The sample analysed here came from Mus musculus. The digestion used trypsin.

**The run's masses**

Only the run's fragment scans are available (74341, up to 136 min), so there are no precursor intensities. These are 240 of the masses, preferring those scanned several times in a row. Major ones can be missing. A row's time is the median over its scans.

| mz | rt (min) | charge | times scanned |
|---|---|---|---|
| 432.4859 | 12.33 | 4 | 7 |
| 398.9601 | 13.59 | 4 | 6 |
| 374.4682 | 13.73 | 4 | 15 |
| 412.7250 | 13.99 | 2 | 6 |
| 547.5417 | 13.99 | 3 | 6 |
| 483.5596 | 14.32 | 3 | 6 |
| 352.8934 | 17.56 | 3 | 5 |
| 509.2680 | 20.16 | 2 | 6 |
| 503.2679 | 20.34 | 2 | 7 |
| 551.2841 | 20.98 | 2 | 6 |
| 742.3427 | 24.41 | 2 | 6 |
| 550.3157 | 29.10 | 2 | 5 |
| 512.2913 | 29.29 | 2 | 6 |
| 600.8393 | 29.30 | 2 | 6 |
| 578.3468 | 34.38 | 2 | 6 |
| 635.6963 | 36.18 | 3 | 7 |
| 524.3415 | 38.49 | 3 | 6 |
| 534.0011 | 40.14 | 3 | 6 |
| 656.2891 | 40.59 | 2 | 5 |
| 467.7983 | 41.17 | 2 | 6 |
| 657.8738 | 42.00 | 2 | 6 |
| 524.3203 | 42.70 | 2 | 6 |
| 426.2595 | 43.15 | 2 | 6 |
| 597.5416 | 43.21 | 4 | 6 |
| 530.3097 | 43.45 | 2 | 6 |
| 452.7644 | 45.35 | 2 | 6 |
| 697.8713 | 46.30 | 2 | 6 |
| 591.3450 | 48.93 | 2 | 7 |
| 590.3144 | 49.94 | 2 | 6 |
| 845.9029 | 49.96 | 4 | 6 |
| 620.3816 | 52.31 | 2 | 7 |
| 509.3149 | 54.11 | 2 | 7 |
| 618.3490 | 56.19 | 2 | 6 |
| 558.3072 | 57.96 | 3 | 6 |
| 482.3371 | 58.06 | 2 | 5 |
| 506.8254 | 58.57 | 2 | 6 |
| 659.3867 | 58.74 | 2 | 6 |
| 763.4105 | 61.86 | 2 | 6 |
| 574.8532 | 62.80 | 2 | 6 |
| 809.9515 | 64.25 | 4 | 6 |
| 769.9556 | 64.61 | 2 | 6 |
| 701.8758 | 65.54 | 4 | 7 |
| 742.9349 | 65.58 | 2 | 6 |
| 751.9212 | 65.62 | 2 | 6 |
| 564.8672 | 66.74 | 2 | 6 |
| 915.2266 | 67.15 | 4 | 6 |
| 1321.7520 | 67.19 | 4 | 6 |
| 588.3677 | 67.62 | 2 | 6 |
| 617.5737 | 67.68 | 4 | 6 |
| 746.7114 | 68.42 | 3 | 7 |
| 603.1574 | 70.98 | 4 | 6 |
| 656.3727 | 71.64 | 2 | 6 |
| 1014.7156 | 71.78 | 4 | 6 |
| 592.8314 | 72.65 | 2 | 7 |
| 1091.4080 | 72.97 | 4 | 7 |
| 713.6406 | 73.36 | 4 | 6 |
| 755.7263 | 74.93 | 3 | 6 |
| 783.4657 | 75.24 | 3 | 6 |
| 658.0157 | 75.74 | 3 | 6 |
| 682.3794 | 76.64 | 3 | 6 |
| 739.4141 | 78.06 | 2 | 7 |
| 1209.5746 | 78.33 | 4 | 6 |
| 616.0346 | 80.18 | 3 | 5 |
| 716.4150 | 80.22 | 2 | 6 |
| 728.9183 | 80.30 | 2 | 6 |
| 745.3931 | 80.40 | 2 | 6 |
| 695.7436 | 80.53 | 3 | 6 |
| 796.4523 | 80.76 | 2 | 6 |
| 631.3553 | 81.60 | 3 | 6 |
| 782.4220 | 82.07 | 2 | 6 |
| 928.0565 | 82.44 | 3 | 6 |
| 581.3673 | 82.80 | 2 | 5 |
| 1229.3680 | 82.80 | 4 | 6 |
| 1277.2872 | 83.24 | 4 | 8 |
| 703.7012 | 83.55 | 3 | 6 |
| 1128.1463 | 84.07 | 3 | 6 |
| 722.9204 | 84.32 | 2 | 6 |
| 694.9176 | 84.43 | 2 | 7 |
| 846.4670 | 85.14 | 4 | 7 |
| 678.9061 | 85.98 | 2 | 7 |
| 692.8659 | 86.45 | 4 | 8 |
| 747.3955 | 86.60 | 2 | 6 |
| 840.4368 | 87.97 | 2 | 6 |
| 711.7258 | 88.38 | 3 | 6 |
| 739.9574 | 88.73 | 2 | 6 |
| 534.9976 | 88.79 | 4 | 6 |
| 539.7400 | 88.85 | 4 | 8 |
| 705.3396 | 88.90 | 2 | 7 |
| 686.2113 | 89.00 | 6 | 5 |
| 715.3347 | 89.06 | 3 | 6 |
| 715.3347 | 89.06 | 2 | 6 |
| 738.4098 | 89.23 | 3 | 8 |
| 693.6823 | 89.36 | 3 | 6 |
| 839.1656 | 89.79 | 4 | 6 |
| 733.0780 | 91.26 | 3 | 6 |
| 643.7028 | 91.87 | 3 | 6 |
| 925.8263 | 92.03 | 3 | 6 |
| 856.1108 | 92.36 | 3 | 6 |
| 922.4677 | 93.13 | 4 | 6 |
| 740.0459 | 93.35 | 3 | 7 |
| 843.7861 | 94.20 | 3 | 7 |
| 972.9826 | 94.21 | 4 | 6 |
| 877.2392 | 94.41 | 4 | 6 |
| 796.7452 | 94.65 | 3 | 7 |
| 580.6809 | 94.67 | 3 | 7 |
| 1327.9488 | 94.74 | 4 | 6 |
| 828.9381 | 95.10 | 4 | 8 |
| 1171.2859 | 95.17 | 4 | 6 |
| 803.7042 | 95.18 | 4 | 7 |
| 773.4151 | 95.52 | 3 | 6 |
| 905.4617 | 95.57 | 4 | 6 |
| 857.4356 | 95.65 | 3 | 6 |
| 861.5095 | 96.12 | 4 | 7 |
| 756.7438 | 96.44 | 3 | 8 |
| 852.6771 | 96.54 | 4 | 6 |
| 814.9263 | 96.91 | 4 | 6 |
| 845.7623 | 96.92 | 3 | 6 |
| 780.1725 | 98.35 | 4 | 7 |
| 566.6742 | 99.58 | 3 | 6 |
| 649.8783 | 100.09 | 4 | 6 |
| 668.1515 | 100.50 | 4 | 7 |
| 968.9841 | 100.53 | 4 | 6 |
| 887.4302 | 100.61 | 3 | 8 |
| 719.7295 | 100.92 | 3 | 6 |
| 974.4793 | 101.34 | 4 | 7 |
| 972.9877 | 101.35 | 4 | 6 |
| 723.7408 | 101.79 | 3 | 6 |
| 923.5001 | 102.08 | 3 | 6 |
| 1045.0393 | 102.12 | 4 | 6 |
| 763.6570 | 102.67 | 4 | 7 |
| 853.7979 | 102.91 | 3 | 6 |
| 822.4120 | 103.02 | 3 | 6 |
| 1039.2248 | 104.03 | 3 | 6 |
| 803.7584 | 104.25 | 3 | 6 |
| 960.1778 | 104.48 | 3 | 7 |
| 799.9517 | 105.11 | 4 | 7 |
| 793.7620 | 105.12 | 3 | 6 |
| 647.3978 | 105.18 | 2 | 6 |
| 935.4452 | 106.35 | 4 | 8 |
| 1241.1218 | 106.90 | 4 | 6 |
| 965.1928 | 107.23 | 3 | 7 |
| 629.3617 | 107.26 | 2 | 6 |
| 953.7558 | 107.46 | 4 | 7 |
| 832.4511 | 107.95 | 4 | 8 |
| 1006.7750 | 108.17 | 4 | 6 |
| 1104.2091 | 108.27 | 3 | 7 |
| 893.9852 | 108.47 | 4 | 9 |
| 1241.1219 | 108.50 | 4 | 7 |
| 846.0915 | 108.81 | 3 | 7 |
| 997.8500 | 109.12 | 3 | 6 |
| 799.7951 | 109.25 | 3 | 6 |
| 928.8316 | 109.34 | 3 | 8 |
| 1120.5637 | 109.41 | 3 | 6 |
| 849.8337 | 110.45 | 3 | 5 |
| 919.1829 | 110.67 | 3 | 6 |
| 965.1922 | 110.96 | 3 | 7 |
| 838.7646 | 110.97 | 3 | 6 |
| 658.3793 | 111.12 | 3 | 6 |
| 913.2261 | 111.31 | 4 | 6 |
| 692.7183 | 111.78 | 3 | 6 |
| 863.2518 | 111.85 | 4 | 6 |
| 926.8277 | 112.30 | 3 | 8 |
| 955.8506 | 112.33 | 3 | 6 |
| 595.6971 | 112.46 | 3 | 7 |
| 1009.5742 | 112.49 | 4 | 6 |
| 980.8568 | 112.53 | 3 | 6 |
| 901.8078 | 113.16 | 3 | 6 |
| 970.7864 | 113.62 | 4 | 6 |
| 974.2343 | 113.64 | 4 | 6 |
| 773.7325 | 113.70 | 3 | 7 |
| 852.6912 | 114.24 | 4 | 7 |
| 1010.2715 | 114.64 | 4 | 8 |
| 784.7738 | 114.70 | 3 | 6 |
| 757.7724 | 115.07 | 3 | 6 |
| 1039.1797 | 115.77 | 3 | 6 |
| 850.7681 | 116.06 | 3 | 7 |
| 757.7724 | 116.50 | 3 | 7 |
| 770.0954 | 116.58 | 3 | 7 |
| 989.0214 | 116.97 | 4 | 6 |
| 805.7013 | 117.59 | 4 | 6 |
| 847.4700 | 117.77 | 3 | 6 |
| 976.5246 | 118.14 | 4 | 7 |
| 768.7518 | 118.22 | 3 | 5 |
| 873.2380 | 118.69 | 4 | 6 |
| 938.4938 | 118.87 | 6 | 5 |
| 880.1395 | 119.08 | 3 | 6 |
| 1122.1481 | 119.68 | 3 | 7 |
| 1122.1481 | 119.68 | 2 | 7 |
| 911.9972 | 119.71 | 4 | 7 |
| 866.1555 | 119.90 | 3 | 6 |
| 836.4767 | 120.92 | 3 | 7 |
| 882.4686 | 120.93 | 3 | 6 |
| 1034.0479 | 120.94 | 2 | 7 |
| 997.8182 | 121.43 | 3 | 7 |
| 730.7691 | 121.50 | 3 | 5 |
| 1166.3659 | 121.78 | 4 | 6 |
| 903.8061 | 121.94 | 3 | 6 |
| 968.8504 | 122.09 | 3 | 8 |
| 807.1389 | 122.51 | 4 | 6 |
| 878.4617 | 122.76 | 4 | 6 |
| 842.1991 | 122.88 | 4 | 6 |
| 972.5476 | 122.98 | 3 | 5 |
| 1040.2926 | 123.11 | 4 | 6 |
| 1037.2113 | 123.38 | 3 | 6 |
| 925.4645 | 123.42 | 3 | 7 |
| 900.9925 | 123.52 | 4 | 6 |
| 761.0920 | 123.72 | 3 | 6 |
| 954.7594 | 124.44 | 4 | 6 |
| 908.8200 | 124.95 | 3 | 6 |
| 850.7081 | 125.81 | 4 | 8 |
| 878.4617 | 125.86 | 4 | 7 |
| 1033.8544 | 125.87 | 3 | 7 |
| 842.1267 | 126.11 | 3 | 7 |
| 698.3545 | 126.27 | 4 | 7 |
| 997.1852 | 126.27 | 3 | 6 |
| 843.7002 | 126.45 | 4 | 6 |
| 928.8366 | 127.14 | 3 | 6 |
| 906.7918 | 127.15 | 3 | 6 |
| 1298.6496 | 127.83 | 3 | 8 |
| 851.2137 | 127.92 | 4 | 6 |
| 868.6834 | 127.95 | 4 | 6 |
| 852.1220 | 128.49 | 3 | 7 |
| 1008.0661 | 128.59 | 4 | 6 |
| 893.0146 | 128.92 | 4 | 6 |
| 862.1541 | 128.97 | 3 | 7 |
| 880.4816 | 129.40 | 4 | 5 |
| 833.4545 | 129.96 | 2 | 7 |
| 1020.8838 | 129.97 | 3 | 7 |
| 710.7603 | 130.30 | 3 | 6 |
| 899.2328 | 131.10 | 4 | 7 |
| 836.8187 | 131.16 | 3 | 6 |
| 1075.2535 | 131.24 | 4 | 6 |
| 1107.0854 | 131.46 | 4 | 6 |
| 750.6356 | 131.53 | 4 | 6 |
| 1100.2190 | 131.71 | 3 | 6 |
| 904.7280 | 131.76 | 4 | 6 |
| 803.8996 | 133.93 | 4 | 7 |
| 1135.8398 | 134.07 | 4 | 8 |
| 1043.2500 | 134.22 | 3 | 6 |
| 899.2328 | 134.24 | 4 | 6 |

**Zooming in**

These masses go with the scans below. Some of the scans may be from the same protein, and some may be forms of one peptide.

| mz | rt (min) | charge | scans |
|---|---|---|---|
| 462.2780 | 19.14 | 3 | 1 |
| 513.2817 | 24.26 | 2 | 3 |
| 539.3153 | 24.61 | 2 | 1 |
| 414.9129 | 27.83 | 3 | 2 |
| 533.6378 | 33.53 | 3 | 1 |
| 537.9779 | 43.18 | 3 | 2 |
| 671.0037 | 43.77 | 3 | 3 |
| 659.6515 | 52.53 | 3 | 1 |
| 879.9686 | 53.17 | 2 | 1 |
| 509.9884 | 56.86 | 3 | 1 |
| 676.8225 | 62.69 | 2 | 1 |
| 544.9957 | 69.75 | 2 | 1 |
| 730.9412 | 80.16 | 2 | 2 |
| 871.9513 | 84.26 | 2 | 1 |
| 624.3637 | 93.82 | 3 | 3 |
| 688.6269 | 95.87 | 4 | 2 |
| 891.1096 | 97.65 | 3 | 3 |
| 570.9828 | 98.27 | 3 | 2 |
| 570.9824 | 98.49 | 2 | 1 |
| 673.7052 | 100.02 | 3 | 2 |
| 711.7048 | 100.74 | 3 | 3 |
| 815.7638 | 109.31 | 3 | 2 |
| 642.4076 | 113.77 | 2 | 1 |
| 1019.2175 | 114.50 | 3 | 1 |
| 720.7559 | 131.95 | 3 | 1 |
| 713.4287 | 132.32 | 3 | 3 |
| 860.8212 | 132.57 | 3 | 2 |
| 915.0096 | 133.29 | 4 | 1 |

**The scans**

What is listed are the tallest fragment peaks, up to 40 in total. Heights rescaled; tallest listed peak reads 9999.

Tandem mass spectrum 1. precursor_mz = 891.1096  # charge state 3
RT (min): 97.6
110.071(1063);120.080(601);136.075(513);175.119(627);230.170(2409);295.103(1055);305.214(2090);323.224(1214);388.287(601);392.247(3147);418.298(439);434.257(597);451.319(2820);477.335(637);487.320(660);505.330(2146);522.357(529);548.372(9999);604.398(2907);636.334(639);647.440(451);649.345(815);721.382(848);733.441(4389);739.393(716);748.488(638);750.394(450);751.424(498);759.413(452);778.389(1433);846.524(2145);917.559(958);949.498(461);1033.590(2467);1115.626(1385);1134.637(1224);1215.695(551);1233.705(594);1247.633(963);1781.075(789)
Ion assignments:
- 175.119: y1+
- 759.413: y7+
- 1247.633: y11+
- 636.334: b3+
- 949.498: b6+
- 136.075: imm(Y)
- 305.214: intact tag
Ranked matches:
1) [TMTpro]-AEMVVDPETM[Oxidation]PYLDIANQTGR isolated at M+1: uncertain
2) [TMTpro]-AEMVVDP[Oxidation]ETMPYLDIANQTGR isolated at M+1: outside chance
Too few site-determining ions to place the modification firmly.
Protein: NEDD8 ultimate buster 1 (Nub1, P54729), if the peptide is right

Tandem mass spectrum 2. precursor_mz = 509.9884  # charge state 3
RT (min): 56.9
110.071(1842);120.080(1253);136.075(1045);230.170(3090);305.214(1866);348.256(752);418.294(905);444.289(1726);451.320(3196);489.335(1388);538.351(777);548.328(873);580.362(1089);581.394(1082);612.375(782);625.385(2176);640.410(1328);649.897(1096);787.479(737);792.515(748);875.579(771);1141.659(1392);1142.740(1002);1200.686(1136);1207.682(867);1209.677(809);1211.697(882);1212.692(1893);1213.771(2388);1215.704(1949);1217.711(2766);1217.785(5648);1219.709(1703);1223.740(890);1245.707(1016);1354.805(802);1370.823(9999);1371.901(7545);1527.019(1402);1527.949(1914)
Ion assignments:
- 451.320: y1+
- 538.351: y2+
- 625.385: y3+
- 640.410: b3-NH3+
- 787.479: b4-NH3+
- 1527.949: prec+
- 120.080: imm(F)
- 305.214: intact tag
Ranked matches:
1) [TMTpro]-RPVFVSSK[TMTpro]: probable
Protein: Zinc finger CCCH-type antiviral protein 1 (Zc3hav1, Q3UPF5)

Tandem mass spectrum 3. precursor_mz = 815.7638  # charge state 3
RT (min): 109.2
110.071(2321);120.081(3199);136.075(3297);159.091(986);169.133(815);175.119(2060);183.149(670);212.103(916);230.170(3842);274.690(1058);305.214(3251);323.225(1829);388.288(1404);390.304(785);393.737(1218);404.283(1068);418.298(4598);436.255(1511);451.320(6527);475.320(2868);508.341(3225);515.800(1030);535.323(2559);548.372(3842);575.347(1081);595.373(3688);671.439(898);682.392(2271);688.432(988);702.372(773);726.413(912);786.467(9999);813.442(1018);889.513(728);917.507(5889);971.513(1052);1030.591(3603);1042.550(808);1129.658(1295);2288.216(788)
Ion assignments:
- 451.320: y1+
- 508.341: y2+
- 595.373: y3+
- 726.413: y4+
- 813.442: y5+
- 971.513: y7+
- 1042.550: y8+
- 418.298: b1+
- 475.320: b2+
- 671.439: b4+
- 786.467: b5+
- 917.507: b6+
- 1030.591: b7+
- 1129.658: b8+
- 390.304: a1+
- 889.513: a6+
- 305.214: intact tag
Ranked matches:
1) [TMTpro]-LGPVDMLVNC[Carbamidomethyl]AGTSMSGK[TMTpro]: secure
Protein: 3-ketodihydrosphingosine reductase (Kdsr, Q6GV12)

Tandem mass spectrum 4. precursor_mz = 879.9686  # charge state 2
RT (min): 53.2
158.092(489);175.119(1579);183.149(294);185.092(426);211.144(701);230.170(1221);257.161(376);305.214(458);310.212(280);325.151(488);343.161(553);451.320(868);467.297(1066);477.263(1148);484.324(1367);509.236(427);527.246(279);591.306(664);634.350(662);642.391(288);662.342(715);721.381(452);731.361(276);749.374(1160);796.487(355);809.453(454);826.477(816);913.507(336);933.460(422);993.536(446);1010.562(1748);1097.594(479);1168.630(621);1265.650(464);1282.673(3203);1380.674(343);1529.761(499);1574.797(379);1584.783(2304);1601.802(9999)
Ion assignments:
- 175.119: y1+
- 484.324: y4+
- 642.391: y6+
- 826.477: y8+
- 913.507: y9+
- 1010.562: y10+
- 1097.594: y11+
- 1168.630: y12+
- 1282.673: y13+
- 477.263: b2+
- 591.306: b3+
- 662.342: b4+
- 749.374: b5+
- 933.460: b7+
- 158.092: y1-NH3+
- 257.161: y2-NH3+
- 467.297: y4-NH3+
- 809.453: y8-NH3+
- 993.536: y10-NH3+
- 1265.650: y13-NH3+
- 1380.674: y14-NH3+
- 731.361: b5-H2O+
- 634.350: a4+
- 721.381: a5+
- 183.149: internal PL-CO
- 185.092: internal SP
- 211.144: internal PL
- 310.212: internal PLV
- 343.161: internal ASPS
- 527.246: internal PSPSGT
- 305.214: intact tag
Ranked matches:
1) [TMTpro]-GDNASPSPSGTPLVR: secure
Protein: Superkiller complex protein 2 (Skic2, Q6NZR5)

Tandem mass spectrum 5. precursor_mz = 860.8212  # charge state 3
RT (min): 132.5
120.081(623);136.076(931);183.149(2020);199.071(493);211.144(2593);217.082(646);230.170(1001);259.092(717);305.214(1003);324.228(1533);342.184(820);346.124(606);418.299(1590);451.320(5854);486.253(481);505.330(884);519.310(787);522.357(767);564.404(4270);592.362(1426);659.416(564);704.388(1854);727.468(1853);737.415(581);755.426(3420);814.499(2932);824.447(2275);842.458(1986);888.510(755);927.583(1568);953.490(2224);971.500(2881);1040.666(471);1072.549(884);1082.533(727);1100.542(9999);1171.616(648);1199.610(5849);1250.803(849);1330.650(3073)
Ion assignments:
- 451.320: y1+
- 564.404: y2+
- 727.468: y3+
- 814.499: y4+
- 927.583: y5+
- 1040.666: y6+
- 1250.803: y8+
- 418.299: b1+
- 505.330: b2+
- 592.362: b3+
- 755.426: b4+
- 842.458: b5+
- 971.500: b6+
- 1100.542: b7+
- 1199.610: b8+
- 1330.650: b9+
- 737.415: b4-H2O+
- 824.447: b5-H2O+
- 953.490: b6-H2O+
- 1082.533: b7-H2O+
- 1072.549: a7+
- 1171.616: a8+
- 183.149: internal PL-CO
- 199.071: internal SE-H2O
- 211.144: internal PL
- 217.082: internal SE
- 259.092: internal EE
- 324.228: internal PLL
- 342.184: internal MPL
- 346.124: internal SEE
- 136.076: imm(Y)
- 305.214: intact tag
Ranked matches:
1) [TMTpro]-ISSYSEEVMPLLLSYLK[TMTpro]: secure
Protein: Importin-4 (Ipo4, Q8VI75)

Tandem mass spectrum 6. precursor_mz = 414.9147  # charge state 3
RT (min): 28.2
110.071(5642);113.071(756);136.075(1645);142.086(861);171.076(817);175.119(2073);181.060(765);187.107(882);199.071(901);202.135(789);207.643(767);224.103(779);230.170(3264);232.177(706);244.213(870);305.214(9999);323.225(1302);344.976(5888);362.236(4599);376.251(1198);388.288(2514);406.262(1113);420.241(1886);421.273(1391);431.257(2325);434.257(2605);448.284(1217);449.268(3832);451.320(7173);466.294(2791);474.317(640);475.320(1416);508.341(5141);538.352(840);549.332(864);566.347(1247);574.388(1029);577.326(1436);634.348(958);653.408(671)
Ion assignments:
- 451.320: y1+
- 508.341: y2+
- 362.236: b1+
- 449.268: b2+
- 577.326: b3+
- 634.348: b4+
- 431.257: b2-H2O+
- 421.273: a2+
- 549.332: a3+
- 305.214: intact tag
Ranked matches:
1) [TMTpro]-GSQGTGK[TMTpro]: secure
Protein: ATP-dependent 6-phosphofructokinase, platelet type (Pfkp, Q9WUA3)

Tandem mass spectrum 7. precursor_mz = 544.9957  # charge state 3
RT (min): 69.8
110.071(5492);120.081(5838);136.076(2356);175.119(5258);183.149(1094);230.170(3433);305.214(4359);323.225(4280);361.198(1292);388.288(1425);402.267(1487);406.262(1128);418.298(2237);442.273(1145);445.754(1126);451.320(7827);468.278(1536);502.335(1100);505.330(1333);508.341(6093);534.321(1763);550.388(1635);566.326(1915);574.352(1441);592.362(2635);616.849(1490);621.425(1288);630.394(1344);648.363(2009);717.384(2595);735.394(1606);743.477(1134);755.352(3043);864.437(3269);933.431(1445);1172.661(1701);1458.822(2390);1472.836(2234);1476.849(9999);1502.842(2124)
Ion assignments:
- 175.119: y1+
- 502.335: y4+
- 630.394: y5+
- 743.477: y6+
- 1172.661: y10+
- 445.754: b5++
- 566.326: b7++
- 616.849: b8++
- 305.214: intact tag
Ranked matches:
1) [TMTpro]-RATEQLQTILR: probable
Protein: Importin-4 (Ipo4, Q8VI75)

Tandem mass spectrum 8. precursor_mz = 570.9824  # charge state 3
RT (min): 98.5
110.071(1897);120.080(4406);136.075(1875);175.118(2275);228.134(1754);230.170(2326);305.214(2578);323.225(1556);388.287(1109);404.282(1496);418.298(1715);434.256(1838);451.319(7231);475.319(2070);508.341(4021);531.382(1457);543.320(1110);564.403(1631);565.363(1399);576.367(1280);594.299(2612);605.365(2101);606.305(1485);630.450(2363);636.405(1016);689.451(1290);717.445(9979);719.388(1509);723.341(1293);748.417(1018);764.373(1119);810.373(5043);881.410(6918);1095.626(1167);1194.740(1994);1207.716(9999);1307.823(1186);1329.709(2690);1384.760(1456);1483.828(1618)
Ion assignments:
- 175.118: y1+
- 594.299: y5+
- 723.341: y6+
- 810.373: y7+
- 881.410: y8+
- 475.319: b2+
- 717.445: b4+
- 576.367: a3+
- 689.451: a4+
- 120.080: imm(F)
- 305.214: intact tag
Ranked matches:
1) [TMTpro]-GLELIASENFASR: secure
Protein: Serine hydroxymethyltransferase, cytosolic (Shmt1, P50431)

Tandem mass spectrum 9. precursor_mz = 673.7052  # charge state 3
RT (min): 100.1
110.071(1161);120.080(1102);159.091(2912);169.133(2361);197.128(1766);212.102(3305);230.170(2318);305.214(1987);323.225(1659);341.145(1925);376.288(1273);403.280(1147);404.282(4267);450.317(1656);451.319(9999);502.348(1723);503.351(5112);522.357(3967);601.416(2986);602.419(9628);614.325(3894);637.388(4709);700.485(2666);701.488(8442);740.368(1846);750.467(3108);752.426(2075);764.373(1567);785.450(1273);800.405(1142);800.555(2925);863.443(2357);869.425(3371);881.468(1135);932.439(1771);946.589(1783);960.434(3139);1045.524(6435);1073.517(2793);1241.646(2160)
Ion assignments:
- 451.319: y1+
- 522.357: y2+
- 637.388: y3+
- 750.467: y4+
- 946.589: y6+
- 614.325: b5+
- 800.405: b6+
- 960.434: b7+
- 1073.517: b8+
- 740.368: b12-H2O++
- 932.439: a7+
- 1045.524: a8+
- 159.091: imm(W)
- 305.214: intact tag
Ranked matches:
1) RNTLEWC[Carbamidomethyl]LPVIDAK[TMTpro]: secure
Protein: Coatomer subunit delta (Arcn1, Q5XJY5)

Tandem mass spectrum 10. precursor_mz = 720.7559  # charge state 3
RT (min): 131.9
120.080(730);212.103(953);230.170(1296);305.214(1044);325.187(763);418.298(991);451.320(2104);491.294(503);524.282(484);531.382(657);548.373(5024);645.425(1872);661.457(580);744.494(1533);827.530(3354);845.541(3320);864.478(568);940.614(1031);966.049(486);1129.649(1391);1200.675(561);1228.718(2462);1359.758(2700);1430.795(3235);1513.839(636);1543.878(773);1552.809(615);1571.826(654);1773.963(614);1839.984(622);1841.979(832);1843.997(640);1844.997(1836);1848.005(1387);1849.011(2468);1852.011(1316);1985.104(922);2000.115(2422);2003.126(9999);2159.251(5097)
Ion assignments:
- 451.320: y1+
- 1200.675: y8+
- 491.294: b1+
- 305.214: intact tag
Ranked matches:
1) [TMTpro]-WSGLLVTVGEVLEK[TMTpro] with a sodium ion in place of a proton (+21.982 Da); the site is not settled: uncertain
2) [TMTpro]-LLRLC[Carbamidomethyl]EGM[Oxidation]LFRK[TMTpro]: outside chance
Different peptides fit this precursor.
Protein: Protein PRRC1 (Prrc1, Q3UPH1), if the peptide is right

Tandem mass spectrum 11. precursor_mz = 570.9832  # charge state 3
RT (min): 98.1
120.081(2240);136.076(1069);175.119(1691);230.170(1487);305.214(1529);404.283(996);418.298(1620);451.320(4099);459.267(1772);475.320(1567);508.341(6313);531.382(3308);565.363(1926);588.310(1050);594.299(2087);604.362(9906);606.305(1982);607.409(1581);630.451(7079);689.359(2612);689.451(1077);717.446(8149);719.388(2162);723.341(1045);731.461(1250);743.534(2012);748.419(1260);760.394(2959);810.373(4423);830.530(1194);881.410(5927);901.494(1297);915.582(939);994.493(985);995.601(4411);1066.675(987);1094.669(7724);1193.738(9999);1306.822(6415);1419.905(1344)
Same precursor as scan 8 and at about the same time. Shared peaks include scan 8's b2+, b4+, y1+, y5+, y6+, y7+ and y8+.
Ion assignments:
- 175.119: y1+
- 594.299: y5+
- 723.341: y6+
- 810.373: y7+
- 881.410: y8+
- 994.493: y9+
- 475.320: b2+
- 604.362: b3+
- 717.446: b4+
- 830.530: b5+
- 689.451: a4+
- 120.081: imm(F)
- 305.214: intact tag
Ranked matches:
1) [TMTpro]-GLELIASENFASR: probable
Protein: Serine hydroxymethyltransferase, cytosolic (Shmt1, P50431)

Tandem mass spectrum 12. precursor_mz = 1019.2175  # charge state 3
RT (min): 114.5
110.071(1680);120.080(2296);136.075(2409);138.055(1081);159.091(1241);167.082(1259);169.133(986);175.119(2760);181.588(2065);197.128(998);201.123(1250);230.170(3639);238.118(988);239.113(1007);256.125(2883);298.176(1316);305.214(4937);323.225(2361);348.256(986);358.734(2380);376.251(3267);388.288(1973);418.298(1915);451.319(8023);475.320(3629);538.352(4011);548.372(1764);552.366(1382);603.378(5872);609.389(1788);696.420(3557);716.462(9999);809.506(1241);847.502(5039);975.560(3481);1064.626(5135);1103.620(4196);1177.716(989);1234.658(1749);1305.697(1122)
Ion assignments:
- 451.319: y1+
- 538.352: y2+
- 609.389: y3+
- 696.420: y4+
- 809.506: y5+
- 1064.626: y8+
- 1177.716: y9+
- 376.251: b1+
- 475.320: b2+
- 603.378: b3+
- 716.462: b4+
- 847.502: b5+
- 975.560: b6+
- 1103.620: b7+
- 1234.658: b8+
- 1305.697: b9+
- 348.256: a1+
- 201.123: internal SI
- 298.176: internal LPS
- 305.214: intact tag
Ranked matches:
1) [TMTpro]-AVQLMQQMANSN[Deamidated]GSILPSALSASK[TMTpro]: favoured
2) [TMTpro]-AVQLMQQMAN[Deamidated]SNGSILPSALSASK[TMTpro]: outside chance
Protein: BAR/IMD domain-containing adapter protein 2 (Baiap2, Q8BKX1)

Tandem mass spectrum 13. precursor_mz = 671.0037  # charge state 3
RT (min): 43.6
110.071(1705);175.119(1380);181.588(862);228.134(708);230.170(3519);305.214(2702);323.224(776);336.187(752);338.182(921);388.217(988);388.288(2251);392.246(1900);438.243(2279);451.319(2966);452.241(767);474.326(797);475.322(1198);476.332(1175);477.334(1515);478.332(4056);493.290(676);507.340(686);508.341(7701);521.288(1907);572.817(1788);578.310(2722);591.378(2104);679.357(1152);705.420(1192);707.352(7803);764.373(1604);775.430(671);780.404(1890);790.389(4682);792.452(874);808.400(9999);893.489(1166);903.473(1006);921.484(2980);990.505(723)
Ion assignments:
- 451.319: y1+
- 508.341: y2+
- 392.246: b1+
- 521.288: b2+
- 578.310: b3+
- 707.352: b4+
- 808.400: b5+
- 921.484: b6+
- 591.378: y3-CH4SO+
- 705.420: y4-CH4SO+
- 792.452: y5-CH4SO+
- 790.389: b5-H2O+
- 903.473: b6-H2O+
- 493.290: a2+
- 679.357: a4+
- 780.404: a5+
- 893.489: a6+
- 305.214: intact tag
Ranked matches:
1) [TMTpro]-SEGETIM[Oxidation]SSNM[Oxidation]GK[TMTpro]: secure
Protein: Coatomer subunit delta (Arcn1, Q5XJY5)

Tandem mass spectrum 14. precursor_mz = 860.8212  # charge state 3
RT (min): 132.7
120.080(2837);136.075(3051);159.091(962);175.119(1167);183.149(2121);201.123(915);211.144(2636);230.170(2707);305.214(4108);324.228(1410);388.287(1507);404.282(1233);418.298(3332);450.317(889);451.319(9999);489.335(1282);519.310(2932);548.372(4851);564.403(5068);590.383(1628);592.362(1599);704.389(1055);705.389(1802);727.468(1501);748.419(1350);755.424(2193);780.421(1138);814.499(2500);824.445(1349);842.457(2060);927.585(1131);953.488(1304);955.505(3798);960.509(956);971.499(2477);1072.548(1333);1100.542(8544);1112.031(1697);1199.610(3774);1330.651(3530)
Same precursor as scan 5 and at about the same time. Recurring here: scan 5's b7+, b8+, b9+, y1+, y2+, y3+, y4+ and y5+.
Ion assignments:
- 451.319: y1+
- 564.403: y2+
- 727.468: y3+
- 814.499: y4+
- 927.585: y5+
- 418.298: b1+
- 592.362: b3+
- 755.424: b4+
- 842.457: b5+
- 971.499: b6+
- 1100.542: b7+
- 1199.610: b8+
- 1330.651: b9+
- 824.445: b5-H2O+
- 953.488: b6-H2O+
- 1072.548: a7+
- 183.149: internal PL-CO
- 201.123: internal LS
- 211.144: internal PL
- 324.228: internal PLL
- 136.075: imm(Y)
- 305.214: intact tag
Ranked matches:
1) [TMTpro]-ISSYSEEVMPLLLSYLK[TMTpro]: secure
Protein: Importin-4 (Ipo4, Q8VI75)

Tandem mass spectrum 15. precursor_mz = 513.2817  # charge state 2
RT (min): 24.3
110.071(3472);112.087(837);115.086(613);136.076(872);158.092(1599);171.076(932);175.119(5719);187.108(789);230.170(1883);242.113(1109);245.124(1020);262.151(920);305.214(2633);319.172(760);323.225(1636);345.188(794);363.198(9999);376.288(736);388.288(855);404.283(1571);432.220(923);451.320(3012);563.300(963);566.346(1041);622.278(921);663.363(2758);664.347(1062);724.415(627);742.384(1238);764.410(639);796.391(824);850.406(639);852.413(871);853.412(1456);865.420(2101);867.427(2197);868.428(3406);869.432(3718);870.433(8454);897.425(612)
Ion assignments:
- 175.119: y1+
- 262.151: y2+
- 363.198: y3+
- 622.278: y6+
- 404.283: b1+
- 663.363: b4+
- 764.410: b5+
- 158.092: y1-NH3+
- 245.124: y2-NH3+
- 345.188: y3-H2O+
- 376.288: a1+
- 112.087: imm(R-NH3)
- 305.214: intact tag
Ranked matches:
1) [TMTpro]-VSGN[Deamidated]TSR: probable
Protein: Heterogeneous nuclear ribonucleoproteins C1/C2 (Hnrnpc, Q9Z204)

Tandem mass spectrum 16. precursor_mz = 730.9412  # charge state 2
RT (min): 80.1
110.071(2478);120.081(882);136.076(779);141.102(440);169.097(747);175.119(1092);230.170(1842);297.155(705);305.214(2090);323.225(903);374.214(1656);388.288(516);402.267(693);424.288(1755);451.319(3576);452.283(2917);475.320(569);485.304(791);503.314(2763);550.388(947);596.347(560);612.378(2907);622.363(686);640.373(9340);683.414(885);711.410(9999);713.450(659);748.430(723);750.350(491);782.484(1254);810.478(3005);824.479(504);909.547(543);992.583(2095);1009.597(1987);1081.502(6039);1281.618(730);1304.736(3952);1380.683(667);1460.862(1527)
Ion assignments:
- 451.319: y1+
- 550.388: y2+
- 713.450: y3+
- 1009.597: y6+
- 452.283: b1+
- 748.430: b4+
- 824.479: y4-NH3+
- 424.288: a1+
- 297.155: internal PAQ
- 120.081: imm(F)
- 136.076: imm(Y)
- 305.214: intact tag
Ranked matches:
1) [TMTpro]-FPAQYVK[TMTpro]: probable
Protein: Superkiller complex protein 2 (Skic2, Q6NZR5)

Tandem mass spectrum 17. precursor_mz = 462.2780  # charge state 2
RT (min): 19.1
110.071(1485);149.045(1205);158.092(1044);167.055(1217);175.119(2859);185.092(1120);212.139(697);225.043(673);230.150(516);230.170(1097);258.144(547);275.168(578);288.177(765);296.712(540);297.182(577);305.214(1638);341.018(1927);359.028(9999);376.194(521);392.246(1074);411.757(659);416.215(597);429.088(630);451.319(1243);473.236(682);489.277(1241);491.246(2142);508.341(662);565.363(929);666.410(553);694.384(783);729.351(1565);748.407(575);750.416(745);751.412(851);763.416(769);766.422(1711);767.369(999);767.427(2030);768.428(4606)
Ion assignments:
- 451.319: y1+
- 508.341: y2+
- 565.363: y3+
- 666.410: y4+
- 258.144: b3+
- 416.215: b5+
- 473.236: b6+
- 230.150: a3+
- 305.214: intact tag
Ranked matches:
1) SAVTGGK[TMTpro]: uncertain
Protein: Zinc finger CCCH-type antiviral protein 1 (Zc3hav1, Q3UPF5), if the peptide is right

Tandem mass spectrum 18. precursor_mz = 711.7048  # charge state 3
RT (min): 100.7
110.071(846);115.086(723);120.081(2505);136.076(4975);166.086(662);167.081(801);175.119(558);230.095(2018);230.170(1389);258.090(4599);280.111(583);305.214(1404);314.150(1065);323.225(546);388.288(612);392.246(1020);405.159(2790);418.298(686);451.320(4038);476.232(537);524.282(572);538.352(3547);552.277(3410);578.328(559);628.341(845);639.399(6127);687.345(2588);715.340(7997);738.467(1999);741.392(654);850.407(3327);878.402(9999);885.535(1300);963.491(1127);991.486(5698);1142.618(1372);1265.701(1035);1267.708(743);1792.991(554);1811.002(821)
Ion assignments:
- 451.320: y1+
- 538.352: y2+
- 639.399: y3+
- 738.467: y4+
- 885.535: y5+
- 1142.618: y7+
- 392.246: b1+
- 552.277: b2+
- 715.340: b3+
- 878.402: b4+
- 991.486: b5+
- 524.282: a2+
- 687.345: a3+
- 850.407: a4+
- 963.491: a5+
- 230.095: internal PC[Carbamidomethyl]-CO
- 258.090: internal PC[Carbamidomethyl]
- 405.159: internal PC[Carbamidomethyl]F
- 120.081: imm(F)
- 136.076: imm(Y)
- 305.214: intact tag
Ranked matches:
1) [TMTpro]-SC[Carbamidomethyl]YYLPC[Carbamidomethyl]FVTSK[TMTpro]: secure
Protein: Metalloproteinase inhibitor 3 (Timp3, P39876)

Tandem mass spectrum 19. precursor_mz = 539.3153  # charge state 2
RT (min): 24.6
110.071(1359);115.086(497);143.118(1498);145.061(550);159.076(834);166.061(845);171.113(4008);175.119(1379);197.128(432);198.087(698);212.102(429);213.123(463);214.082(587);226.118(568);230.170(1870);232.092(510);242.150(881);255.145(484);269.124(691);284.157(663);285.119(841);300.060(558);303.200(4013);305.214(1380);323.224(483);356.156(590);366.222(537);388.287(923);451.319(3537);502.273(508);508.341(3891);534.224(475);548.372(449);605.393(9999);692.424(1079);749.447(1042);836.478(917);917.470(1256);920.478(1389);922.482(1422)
Ion assignments:
- 451.319: y1+
- 508.341: y2+
- 605.393: y3+
- 692.424: y4+
- 749.447: y5+
- 836.478: y6+
- 171.113: b2+
- 242.150: b3+
- 366.222: y5-H2O++
- 143.118: a2+
- 145.061: internal SG
- 159.076: internal AS
- 214.082: internal SGS-H2O
- 232.092: internal SGS
- 305.214: intact tag
Ranked matches:
1) VAASGSPGK[TMTpro]: secure
Protein: Zinc finger CCCH-type antiviral protein 1 (Zc3hav1, Q3UPF5)

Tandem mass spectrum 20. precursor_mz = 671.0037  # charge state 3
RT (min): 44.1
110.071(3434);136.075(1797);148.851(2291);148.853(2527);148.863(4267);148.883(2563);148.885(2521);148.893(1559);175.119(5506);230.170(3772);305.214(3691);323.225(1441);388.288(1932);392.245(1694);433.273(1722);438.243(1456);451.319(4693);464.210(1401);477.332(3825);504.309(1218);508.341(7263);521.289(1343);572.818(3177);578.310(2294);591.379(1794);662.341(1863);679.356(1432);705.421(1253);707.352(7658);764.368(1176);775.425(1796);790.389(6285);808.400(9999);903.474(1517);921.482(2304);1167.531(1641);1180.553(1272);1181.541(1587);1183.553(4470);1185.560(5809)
Same precursor as scan 13. The peaks in common include that scan's b1+, b2+, b3+, b4+, b5+, b6+, y1+ and y2+.
Ion assignments:
- 451.319: y1+
- 508.341: y2+
- 392.245: b1+
- 521.289: b2+
- 578.310: b3+
- 707.352: b4+
- 808.400: b5+
- 921.482: b6+
- 591.379: y3-CH4SO+
- 705.421: y4-CH4SO+
- 790.389: b5-H2O+
- 903.474: b6-H2O+
- 679.356: a4+
- 305.214: intact tag
Ranked matches:
1) [TMTpro]-SEGETIM[Oxidation]SSNM[Oxidation]GK[TMTpro]: secure
Protein: Coatomer subunit delta (Arcn1, Q5XJY5)

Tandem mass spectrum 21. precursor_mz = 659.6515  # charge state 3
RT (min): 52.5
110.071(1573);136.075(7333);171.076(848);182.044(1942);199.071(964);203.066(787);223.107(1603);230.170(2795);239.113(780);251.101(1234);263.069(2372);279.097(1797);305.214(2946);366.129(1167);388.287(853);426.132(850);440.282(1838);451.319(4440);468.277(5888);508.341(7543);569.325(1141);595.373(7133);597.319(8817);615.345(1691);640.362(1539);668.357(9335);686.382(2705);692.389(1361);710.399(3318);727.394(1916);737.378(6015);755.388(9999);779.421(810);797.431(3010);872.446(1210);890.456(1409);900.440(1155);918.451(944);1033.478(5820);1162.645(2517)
Ion assignments:
- 451.319: y1+
- 508.341: y2+
- 595.373: y3+
- 710.399: y4+
- 797.431: y5+
- 468.277: b1+
- 597.319: b2+
- 668.357: b3+
- 755.388: b4+
- 918.451: b5+
- 1033.478: b6+
- 692.389: y4-H2O+
- 779.421: y5-H2O+
- 737.378: b4-H2O+
- 900.440: b5-H2O+
- 440.282: a1+
- 569.325: a2+
- 640.362: a3+
- 727.394: a4+
- 890.456: a5+
- 203.066: internal SD
- 223.107: internal SY-CO
- 251.101: internal SY
- 263.069: internal DM[Oxidation]
- 279.097: internal YD
- 366.129: internal SYD
- 426.132: internal YDM[Oxidation]
- 136.075: imm(Y)
- 305.214: intact tag
Ranked matches:
1) [TMTpro]-YEASYDM[Oxidation]SDSGK[TMTpro]: secure
Protein: ATP-dependent 6-phosphofructokinase, platelet type (Pfkp, Q9WUA3)

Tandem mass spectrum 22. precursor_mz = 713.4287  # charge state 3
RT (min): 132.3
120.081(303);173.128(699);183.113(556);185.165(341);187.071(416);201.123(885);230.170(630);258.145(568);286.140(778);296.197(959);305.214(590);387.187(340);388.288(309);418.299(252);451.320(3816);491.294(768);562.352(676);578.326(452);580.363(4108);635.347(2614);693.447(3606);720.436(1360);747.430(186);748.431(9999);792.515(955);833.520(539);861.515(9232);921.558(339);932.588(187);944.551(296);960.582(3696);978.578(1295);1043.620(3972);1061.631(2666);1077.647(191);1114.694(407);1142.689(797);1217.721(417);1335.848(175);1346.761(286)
Ion assignments:
- 451.320: y1+
- 580.363: y2+
- 693.447: y3+
- 792.515: y4+
- 921.558: y5+
- 978.578: y6+
- 1077.647: y7+
- 491.294: b1+
- 578.326: b2+
- 635.347: b3+
- 748.431: b4+
- 861.515: b5+
- 960.582: b6+
- 1061.631: b7+
- 1217.721: b9+
- 1346.761: b10+
- 562.352: y2-H2O+
- 1043.620: b7-H2O+
- 1142.689: b8-H2O+
- 720.436: a4+
- 833.520: a5+
- 932.588: a6+
- 173.128: internal VT-CO
- 183.113: internal VT-H2O
- 187.071: internal GE
- 201.123: internal VT
- 258.145: internal SGL
- 286.140: internal VGE
- 387.187: internal TVGE
- 305.214: intact tag
Ranked matches:
1) [TMTpro]-WSGLLVTVGEVLEK[TMTpro]: secure
Protein: Protein PRRC1 (Prrc1, Q3UPH1)

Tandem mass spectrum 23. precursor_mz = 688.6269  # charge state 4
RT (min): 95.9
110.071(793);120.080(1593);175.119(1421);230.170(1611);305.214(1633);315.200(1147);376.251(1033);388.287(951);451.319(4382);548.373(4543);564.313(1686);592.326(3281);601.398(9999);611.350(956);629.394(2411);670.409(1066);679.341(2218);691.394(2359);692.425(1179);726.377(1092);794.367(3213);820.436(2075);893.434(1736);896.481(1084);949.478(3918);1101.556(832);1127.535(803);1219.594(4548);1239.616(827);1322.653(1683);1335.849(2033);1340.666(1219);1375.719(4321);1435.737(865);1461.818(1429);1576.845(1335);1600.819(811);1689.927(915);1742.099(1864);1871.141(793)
Ion assignments:
- 451.319: y1+
- 1461.818: y7+
- 1576.845: y8+
- 1689.927: y9+
- 376.251: b1+
- 592.326: b3+
- 691.394: b4+
- 820.436: b5+
- 949.478: b6+
- 305.214: intact tag
Ranked matches:
1) [TMTpro]-ASEVEEILDGNDEK[TMTpro]YK[TMTpro]: secure
Protein: SWI/SNF-related matrix-associated actin-dependent regulator of chromatin subfamily B member 1 (Smarcb1, Q9Z0H3)

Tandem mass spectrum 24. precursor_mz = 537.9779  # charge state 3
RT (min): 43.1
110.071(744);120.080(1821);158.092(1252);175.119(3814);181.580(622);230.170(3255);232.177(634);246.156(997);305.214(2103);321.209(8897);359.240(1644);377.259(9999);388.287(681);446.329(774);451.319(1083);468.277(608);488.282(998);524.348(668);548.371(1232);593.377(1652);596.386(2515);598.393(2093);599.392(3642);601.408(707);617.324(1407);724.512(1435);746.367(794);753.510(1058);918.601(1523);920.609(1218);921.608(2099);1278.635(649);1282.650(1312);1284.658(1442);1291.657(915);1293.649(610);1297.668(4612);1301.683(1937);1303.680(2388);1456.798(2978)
Ion assignments:
- 175.119: y1+
- 246.156: y2+
- 359.240: y3+
- 488.282: y4+
- 617.324: y5+
- 746.367: y6+
- 158.092: y1-NH3+
- 305.214: intact tag
Ranked matches:
1) [TMTpro]-K[TMTpro]EEEELAR: probable
Protein: STAM-binding protein (Stambp, Q9CQ26)

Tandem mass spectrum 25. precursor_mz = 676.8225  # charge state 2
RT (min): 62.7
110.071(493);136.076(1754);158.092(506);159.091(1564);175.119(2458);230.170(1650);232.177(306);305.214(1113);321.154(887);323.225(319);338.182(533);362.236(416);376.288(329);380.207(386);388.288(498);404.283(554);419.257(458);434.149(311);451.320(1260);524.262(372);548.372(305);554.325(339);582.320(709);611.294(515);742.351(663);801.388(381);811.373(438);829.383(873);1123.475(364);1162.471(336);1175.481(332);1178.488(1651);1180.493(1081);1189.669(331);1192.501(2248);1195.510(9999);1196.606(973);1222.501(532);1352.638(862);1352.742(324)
Ion assignments:
- 175.119: y1+
- 338.182: y2+
- 524.262: y3+
- 611.294: y4+
- 362.236: b1+
- 419.257: b2+
- 582.320: b3+
- 742.351: b4+
- 829.383: b5+
- 158.092: y1-NH3+
- 321.154: y2-NH3+
- 811.373: b5-H2O+
- 554.325: a3+
- 801.388: a5+
- 1352.638: prec+
- 434.149: internal C[Carbamidomethyl]SW
- 136.076: imm(Y)
- 159.091: imm(W)
- 305.214: intact tag
Ranked matches:
1) [TMTpro]-GGYC[Carbamidomethyl]SWYR: secure
Protein: Metalloproteinase inhibitor 3 (Timp3, P39876)

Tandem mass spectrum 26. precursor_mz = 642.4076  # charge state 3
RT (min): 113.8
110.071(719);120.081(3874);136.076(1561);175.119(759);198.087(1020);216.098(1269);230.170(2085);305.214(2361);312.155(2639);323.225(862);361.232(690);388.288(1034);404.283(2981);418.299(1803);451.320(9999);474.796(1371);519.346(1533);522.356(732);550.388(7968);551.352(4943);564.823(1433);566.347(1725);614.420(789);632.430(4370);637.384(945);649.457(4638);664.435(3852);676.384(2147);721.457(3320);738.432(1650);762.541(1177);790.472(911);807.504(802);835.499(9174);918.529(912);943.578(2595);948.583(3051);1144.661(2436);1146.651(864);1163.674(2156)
Ion assignments:
- 451.320: y1+
- 550.388: y2+
- 649.457: y3+
- 762.541: y4+
- 404.283: b1+
- 551.352: b2+
- 664.435: b3+
- 721.457: b4+
- 835.499: b5+
- 948.583: b6+
- 1163.674: b8+
- 632.430: y3-NH3+
- 1146.651: b8-NH3+
- 807.504: a5+
- 198.087: internal NT-H2O
- 216.098: internal NT
- 120.081: imm(F)
- 305.214: intact tag
Ranked matches:
1) [TMTpro]-VFIGNLNTLVVK[TMTpro]: secure
Protein: Heterogeneous nuclear ribonucleoproteins C1/C2 (Hnrnpc, Q9Z204)

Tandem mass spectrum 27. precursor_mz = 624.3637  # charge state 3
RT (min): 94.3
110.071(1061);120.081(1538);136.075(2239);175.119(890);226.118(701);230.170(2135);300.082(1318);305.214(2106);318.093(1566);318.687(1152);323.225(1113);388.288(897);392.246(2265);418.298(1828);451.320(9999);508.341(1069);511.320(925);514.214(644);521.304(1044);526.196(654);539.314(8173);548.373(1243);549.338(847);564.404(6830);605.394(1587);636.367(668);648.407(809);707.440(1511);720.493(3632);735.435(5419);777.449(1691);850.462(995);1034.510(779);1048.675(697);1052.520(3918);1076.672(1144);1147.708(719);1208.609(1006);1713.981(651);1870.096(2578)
Ion assignments:
- 451.320: y1+
- 564.404: y2+
- 720.493: y4+
- 392.246: b1+
- 539.314: b2+
- 636.367: b3+
- 735.435: b4+
- 850.462: b5+
- 1052.520: b7+
- 1208.609: b9+
- 521.304: b2-H2O+
- 1034.510: b7-H2O+
- 707.440: a4+
- 300.082: internal N[Deamidated]SD-H2O
- 318.093: internal N[Deamidated]SD
- 514.214: internal PVN[Deamidated]SD
- 120.081: imm(F)
- 305.214: intact tag
Ranked matches:
1) [TMTpro]-SFPVN[Deamidated]SDVGVLK[TMTpro]: secure
Protein: Coatomer subunit delta (Arcn1, Q5XJY5)

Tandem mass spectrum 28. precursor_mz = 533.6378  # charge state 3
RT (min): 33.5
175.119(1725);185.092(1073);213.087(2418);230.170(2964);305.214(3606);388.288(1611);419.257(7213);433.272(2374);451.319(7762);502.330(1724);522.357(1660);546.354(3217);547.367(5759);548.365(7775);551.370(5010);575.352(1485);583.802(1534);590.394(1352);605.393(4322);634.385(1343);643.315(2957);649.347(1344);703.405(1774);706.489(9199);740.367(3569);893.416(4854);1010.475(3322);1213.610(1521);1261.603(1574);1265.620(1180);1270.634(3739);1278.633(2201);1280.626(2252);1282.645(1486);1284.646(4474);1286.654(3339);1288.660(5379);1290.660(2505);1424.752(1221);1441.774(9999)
Ion assignments:
- 451.319: y1+
- 706.489: y3+
- 433.272: b1+
- 649.347: b3+
- 893.416: b5+
- 590.394: y2-NH3+
- 305.214: intact tag
Ranked matches:
1) [TMTpro]-QSEEDVRK[TMTpro]: secure
Protein: NEDD8 ultimate buster 1 (Nub1, P54729)

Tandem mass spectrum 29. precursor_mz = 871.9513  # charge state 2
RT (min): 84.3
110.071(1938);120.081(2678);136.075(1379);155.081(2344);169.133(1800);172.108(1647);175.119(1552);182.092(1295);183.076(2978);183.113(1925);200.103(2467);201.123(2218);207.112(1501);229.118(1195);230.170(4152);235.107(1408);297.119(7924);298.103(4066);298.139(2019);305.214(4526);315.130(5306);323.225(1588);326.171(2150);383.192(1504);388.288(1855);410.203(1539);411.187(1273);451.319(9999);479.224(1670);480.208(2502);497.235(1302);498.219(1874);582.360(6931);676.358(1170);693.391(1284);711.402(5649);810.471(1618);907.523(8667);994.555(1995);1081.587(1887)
Ion assignments:
- 451.319: y1+
- 582.360: y2+
- 711.402: y3+
- 810.471: y4+
- 907.523: y5+
- 994.555: y6+
- 1081.587: y7+
- 200.103: b2+
- 315.130: b3+
- 693.391: y3-H2O+
- 182.092: b2-H2O+
- 183.076: b2-NH3+
- 297.119: b3-H2O+
- 298.103: b3-NH3+
- 410.203: b4-H2O+
- 411.187: b4-NH3+
- 497.235: b5-H2O+
- 498.219: b5-NH3+
- 172.108: a2+
- 183.113: internal LS-H2O
- 201.123: internal LS
- 207.112: internal SF-CO
- 229.118: internal DL
- 235.107: internal SF
- 326.171: internal PVE
- 120.081: imm(F)
- 305.214: intact tag
Ranked matches:
1) QADLSFSSPVEMK[TMTpro]: secure
Protein: Heterogeneous nuclear ribonucleoproteins C1/C2 (Hnrnpc, Q9Z204)

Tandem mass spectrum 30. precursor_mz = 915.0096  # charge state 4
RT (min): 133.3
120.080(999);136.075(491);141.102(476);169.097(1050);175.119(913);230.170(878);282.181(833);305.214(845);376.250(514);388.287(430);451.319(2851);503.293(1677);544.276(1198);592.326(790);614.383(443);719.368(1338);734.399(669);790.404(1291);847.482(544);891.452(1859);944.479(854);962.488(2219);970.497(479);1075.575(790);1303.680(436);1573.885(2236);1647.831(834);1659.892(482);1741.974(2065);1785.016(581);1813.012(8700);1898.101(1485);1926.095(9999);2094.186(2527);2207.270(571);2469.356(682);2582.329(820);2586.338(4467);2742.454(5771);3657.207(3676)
Ion assignments:
- 175.119: y1+
- 503.293: y4+
- 719.368: y6+
- 790.404: y7+
- 891.452: y8+
- 962.488: y9+
- 1075.575: y10+
- 1303.680: y12+
- 376.250: b1+
- 734.399: b4+
- 847.482: b5+
- 1573.885: b11+
- 1741.974: b13+
- 1813.012: b14+
- 1926.095: b15+
- 2094.186: b17+
- 2207.270: b18+
- 2469.356: b20+
- 944.479: y9-H2O+
- 1785.016: a14+
- 1898.101: a15+
- 141.102: internal PA-CO
- 169.097: internal PA
- 282.181: internal ALP
- 544.276: internal PALFD
- 120.080: imm(F)
- 305.214: intact tag
Ranked matches:
1) [TMTpro]-ATEQLQTILRDPAALPALFDLLATATDSQIR: secure
Protein: Importin-4 (Ipo4, Q8VI75)

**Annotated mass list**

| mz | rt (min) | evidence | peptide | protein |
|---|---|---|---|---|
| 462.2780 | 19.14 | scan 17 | SAVTGGK[TMTpro] (uncertain) | Zc3hav1, if the peptide is right |
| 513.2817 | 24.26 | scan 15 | [TMTpro]-VSGN[Deamidated]TSR | Hnrnpc |
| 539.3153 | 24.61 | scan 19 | VAASGSPGK[TMTpro] | Zc3hav1 |
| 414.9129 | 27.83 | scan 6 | [TMTpro]-GSQGTGK[TMTpro] | Pfkp |
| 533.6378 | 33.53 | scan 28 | [TMTpro]-QSEEDVRK[TMTpro] | Nub1 |
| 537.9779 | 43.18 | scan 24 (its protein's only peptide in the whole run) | [TMTpro]-K[TMTpro]EEEELAR | Stambp (rests on one peptide) |
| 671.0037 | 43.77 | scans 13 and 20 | [TMTpro]-SEGETIM[Oxidation]SSNM[Oxidation]GK[TMTpro] | Arcn1 |
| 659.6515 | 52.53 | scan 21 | [TMTpro]-YEASYDM[Oxidation]SDSGK[TMTpro] | Pfkp |
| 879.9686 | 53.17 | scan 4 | [TMTpro]-GDNASPSPSGTPLVR | Skic2 |
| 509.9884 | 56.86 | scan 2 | [TMTpro]-RPVFVSSK[TMTpro] | Zc3hav1 |
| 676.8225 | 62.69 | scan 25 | [TMTpro]-GGYC[Carbamidomethyl]SWYR | Timp3 |
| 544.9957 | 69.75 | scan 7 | [TMTpro]-RATEQLQTILR | Ipo4 |
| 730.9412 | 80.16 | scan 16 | [TMTpro]-FPAQYVK[TMTpro] | Skic2 |
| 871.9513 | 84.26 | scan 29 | QADLSFSSPVEMK[TMTpro] | Hnrnpc |
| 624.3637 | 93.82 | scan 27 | [TMTpro]-SFPVN[Deamidated]SDVGVLK[TMTpro] | Arcn1 |
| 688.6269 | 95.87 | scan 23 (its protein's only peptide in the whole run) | [TMTpro]-ASEVEEILDGNDEK[TMTpro]YK[TMTpro] | Smarcb1 (rests on one peptide) |
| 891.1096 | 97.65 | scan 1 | [TMTpro]-AEMVVDPETM[Oxidation]PYLDIANQTGR isolated at M+1 (uncertain) | Nub1, if the peptide is right |
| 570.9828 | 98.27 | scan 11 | [TMTpro]-GLELIASENFASR | Shmt1 |
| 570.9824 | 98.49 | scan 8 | [TMTpro]-GLELIASENFASR | Shmt1 |
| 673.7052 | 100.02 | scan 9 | RNTLEWC[Carbamidomethyl]LPVIDAK[TMTpro] | Arcn1 |
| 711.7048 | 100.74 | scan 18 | [TMTpro]-SC[Carbamidomethyl]YYLPC[Carbamidomethyl]FVTSK[TMTpro] | Timp3 |
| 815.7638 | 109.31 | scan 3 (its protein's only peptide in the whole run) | [TMTpro]-LGPVDMLVNC[Carbamidomethyl]AGTSMSGK[TMTpro] | Kdsr (rests on one peptide) |
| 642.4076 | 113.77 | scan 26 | [TMTpro]-VFIGNLNTLVVK[TMTpro] | Hnrnpc |
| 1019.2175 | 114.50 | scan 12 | [TMTpro]-AVQLMQQMANSN[Deamidated]GSILPSALSASK[TMTpro] (uncertain) | Baiap2 |
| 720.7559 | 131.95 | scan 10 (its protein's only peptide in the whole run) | [TMTpro]-WSGLLVTVGEVLEK[TMTpro] with a sodium ion in place of a proton (+21.982 Da) (unlocalised) (only a guess) | Prrc1, if the peptide is right (rests on one peptide) |
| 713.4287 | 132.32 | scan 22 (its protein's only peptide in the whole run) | [TMTpro]-WSGLLVTVGEVLEK[TMTpro] | Prrc1 (rests on one peptide) |
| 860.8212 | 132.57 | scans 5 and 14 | [TMTpro]-ISSYSEEVMPLLLSYLK[TMTpro] | Ipo4 |
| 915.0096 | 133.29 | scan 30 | [TMTpro]-ATEQLQTILRDPAALPALFDLLATATDSQIR | Ipo4 |

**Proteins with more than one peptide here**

- Scans 2 and 19: 2 peptides of Zinc finger CCCH-type antiviral protein 1 (Zc3hav1, Q3UPF5). These scans cover residues 548-556 and 772-779 of its 946 residues. Scan 17 may belong here too.
- Scans 4 and 16: 2 peptides of Superkiller complex protein 2 (Skic2, Q6NZR5). These scans cover residues 236-250 and 1018-1024 of its 1244 residues.
- Scans 5, 7, 14 and 30: 3 peptides of Importin-4 (Ipo4, Q8VI75). These scans cover residues 23-54 and 429-445 of its 1082 residues.
- Scans 6 and 21: 2 peptides of ATP-dependent 6-phosphofructokinase, platelet type (Pfkp, Q9WUA3). These scans cover residues 702-708 and 763-774 of its 784 residues.
- Scans 9, 13, 20 and 27: 3 peptides of Coatomer subunit delta (Arcn1, Q5XJY5). These scans cover residues 244-256, 352-363 and 435-448 of its 511 residues.
- Scans 15, 26 and 29: 3 peptides of Heterogeneous nuclear ribonucleoproteins C1/C2 (Hnrnpc, Q9Z204). These scans cover residues 18-29, 161-167 and 225-237 of its 313 residues.
- Scans 18 and 25: 2 peptides of Metalloproteinase inhibitor 3 (Timp3, P39876). These scans cover residues 149-160 and 189-196 of its 211 residues.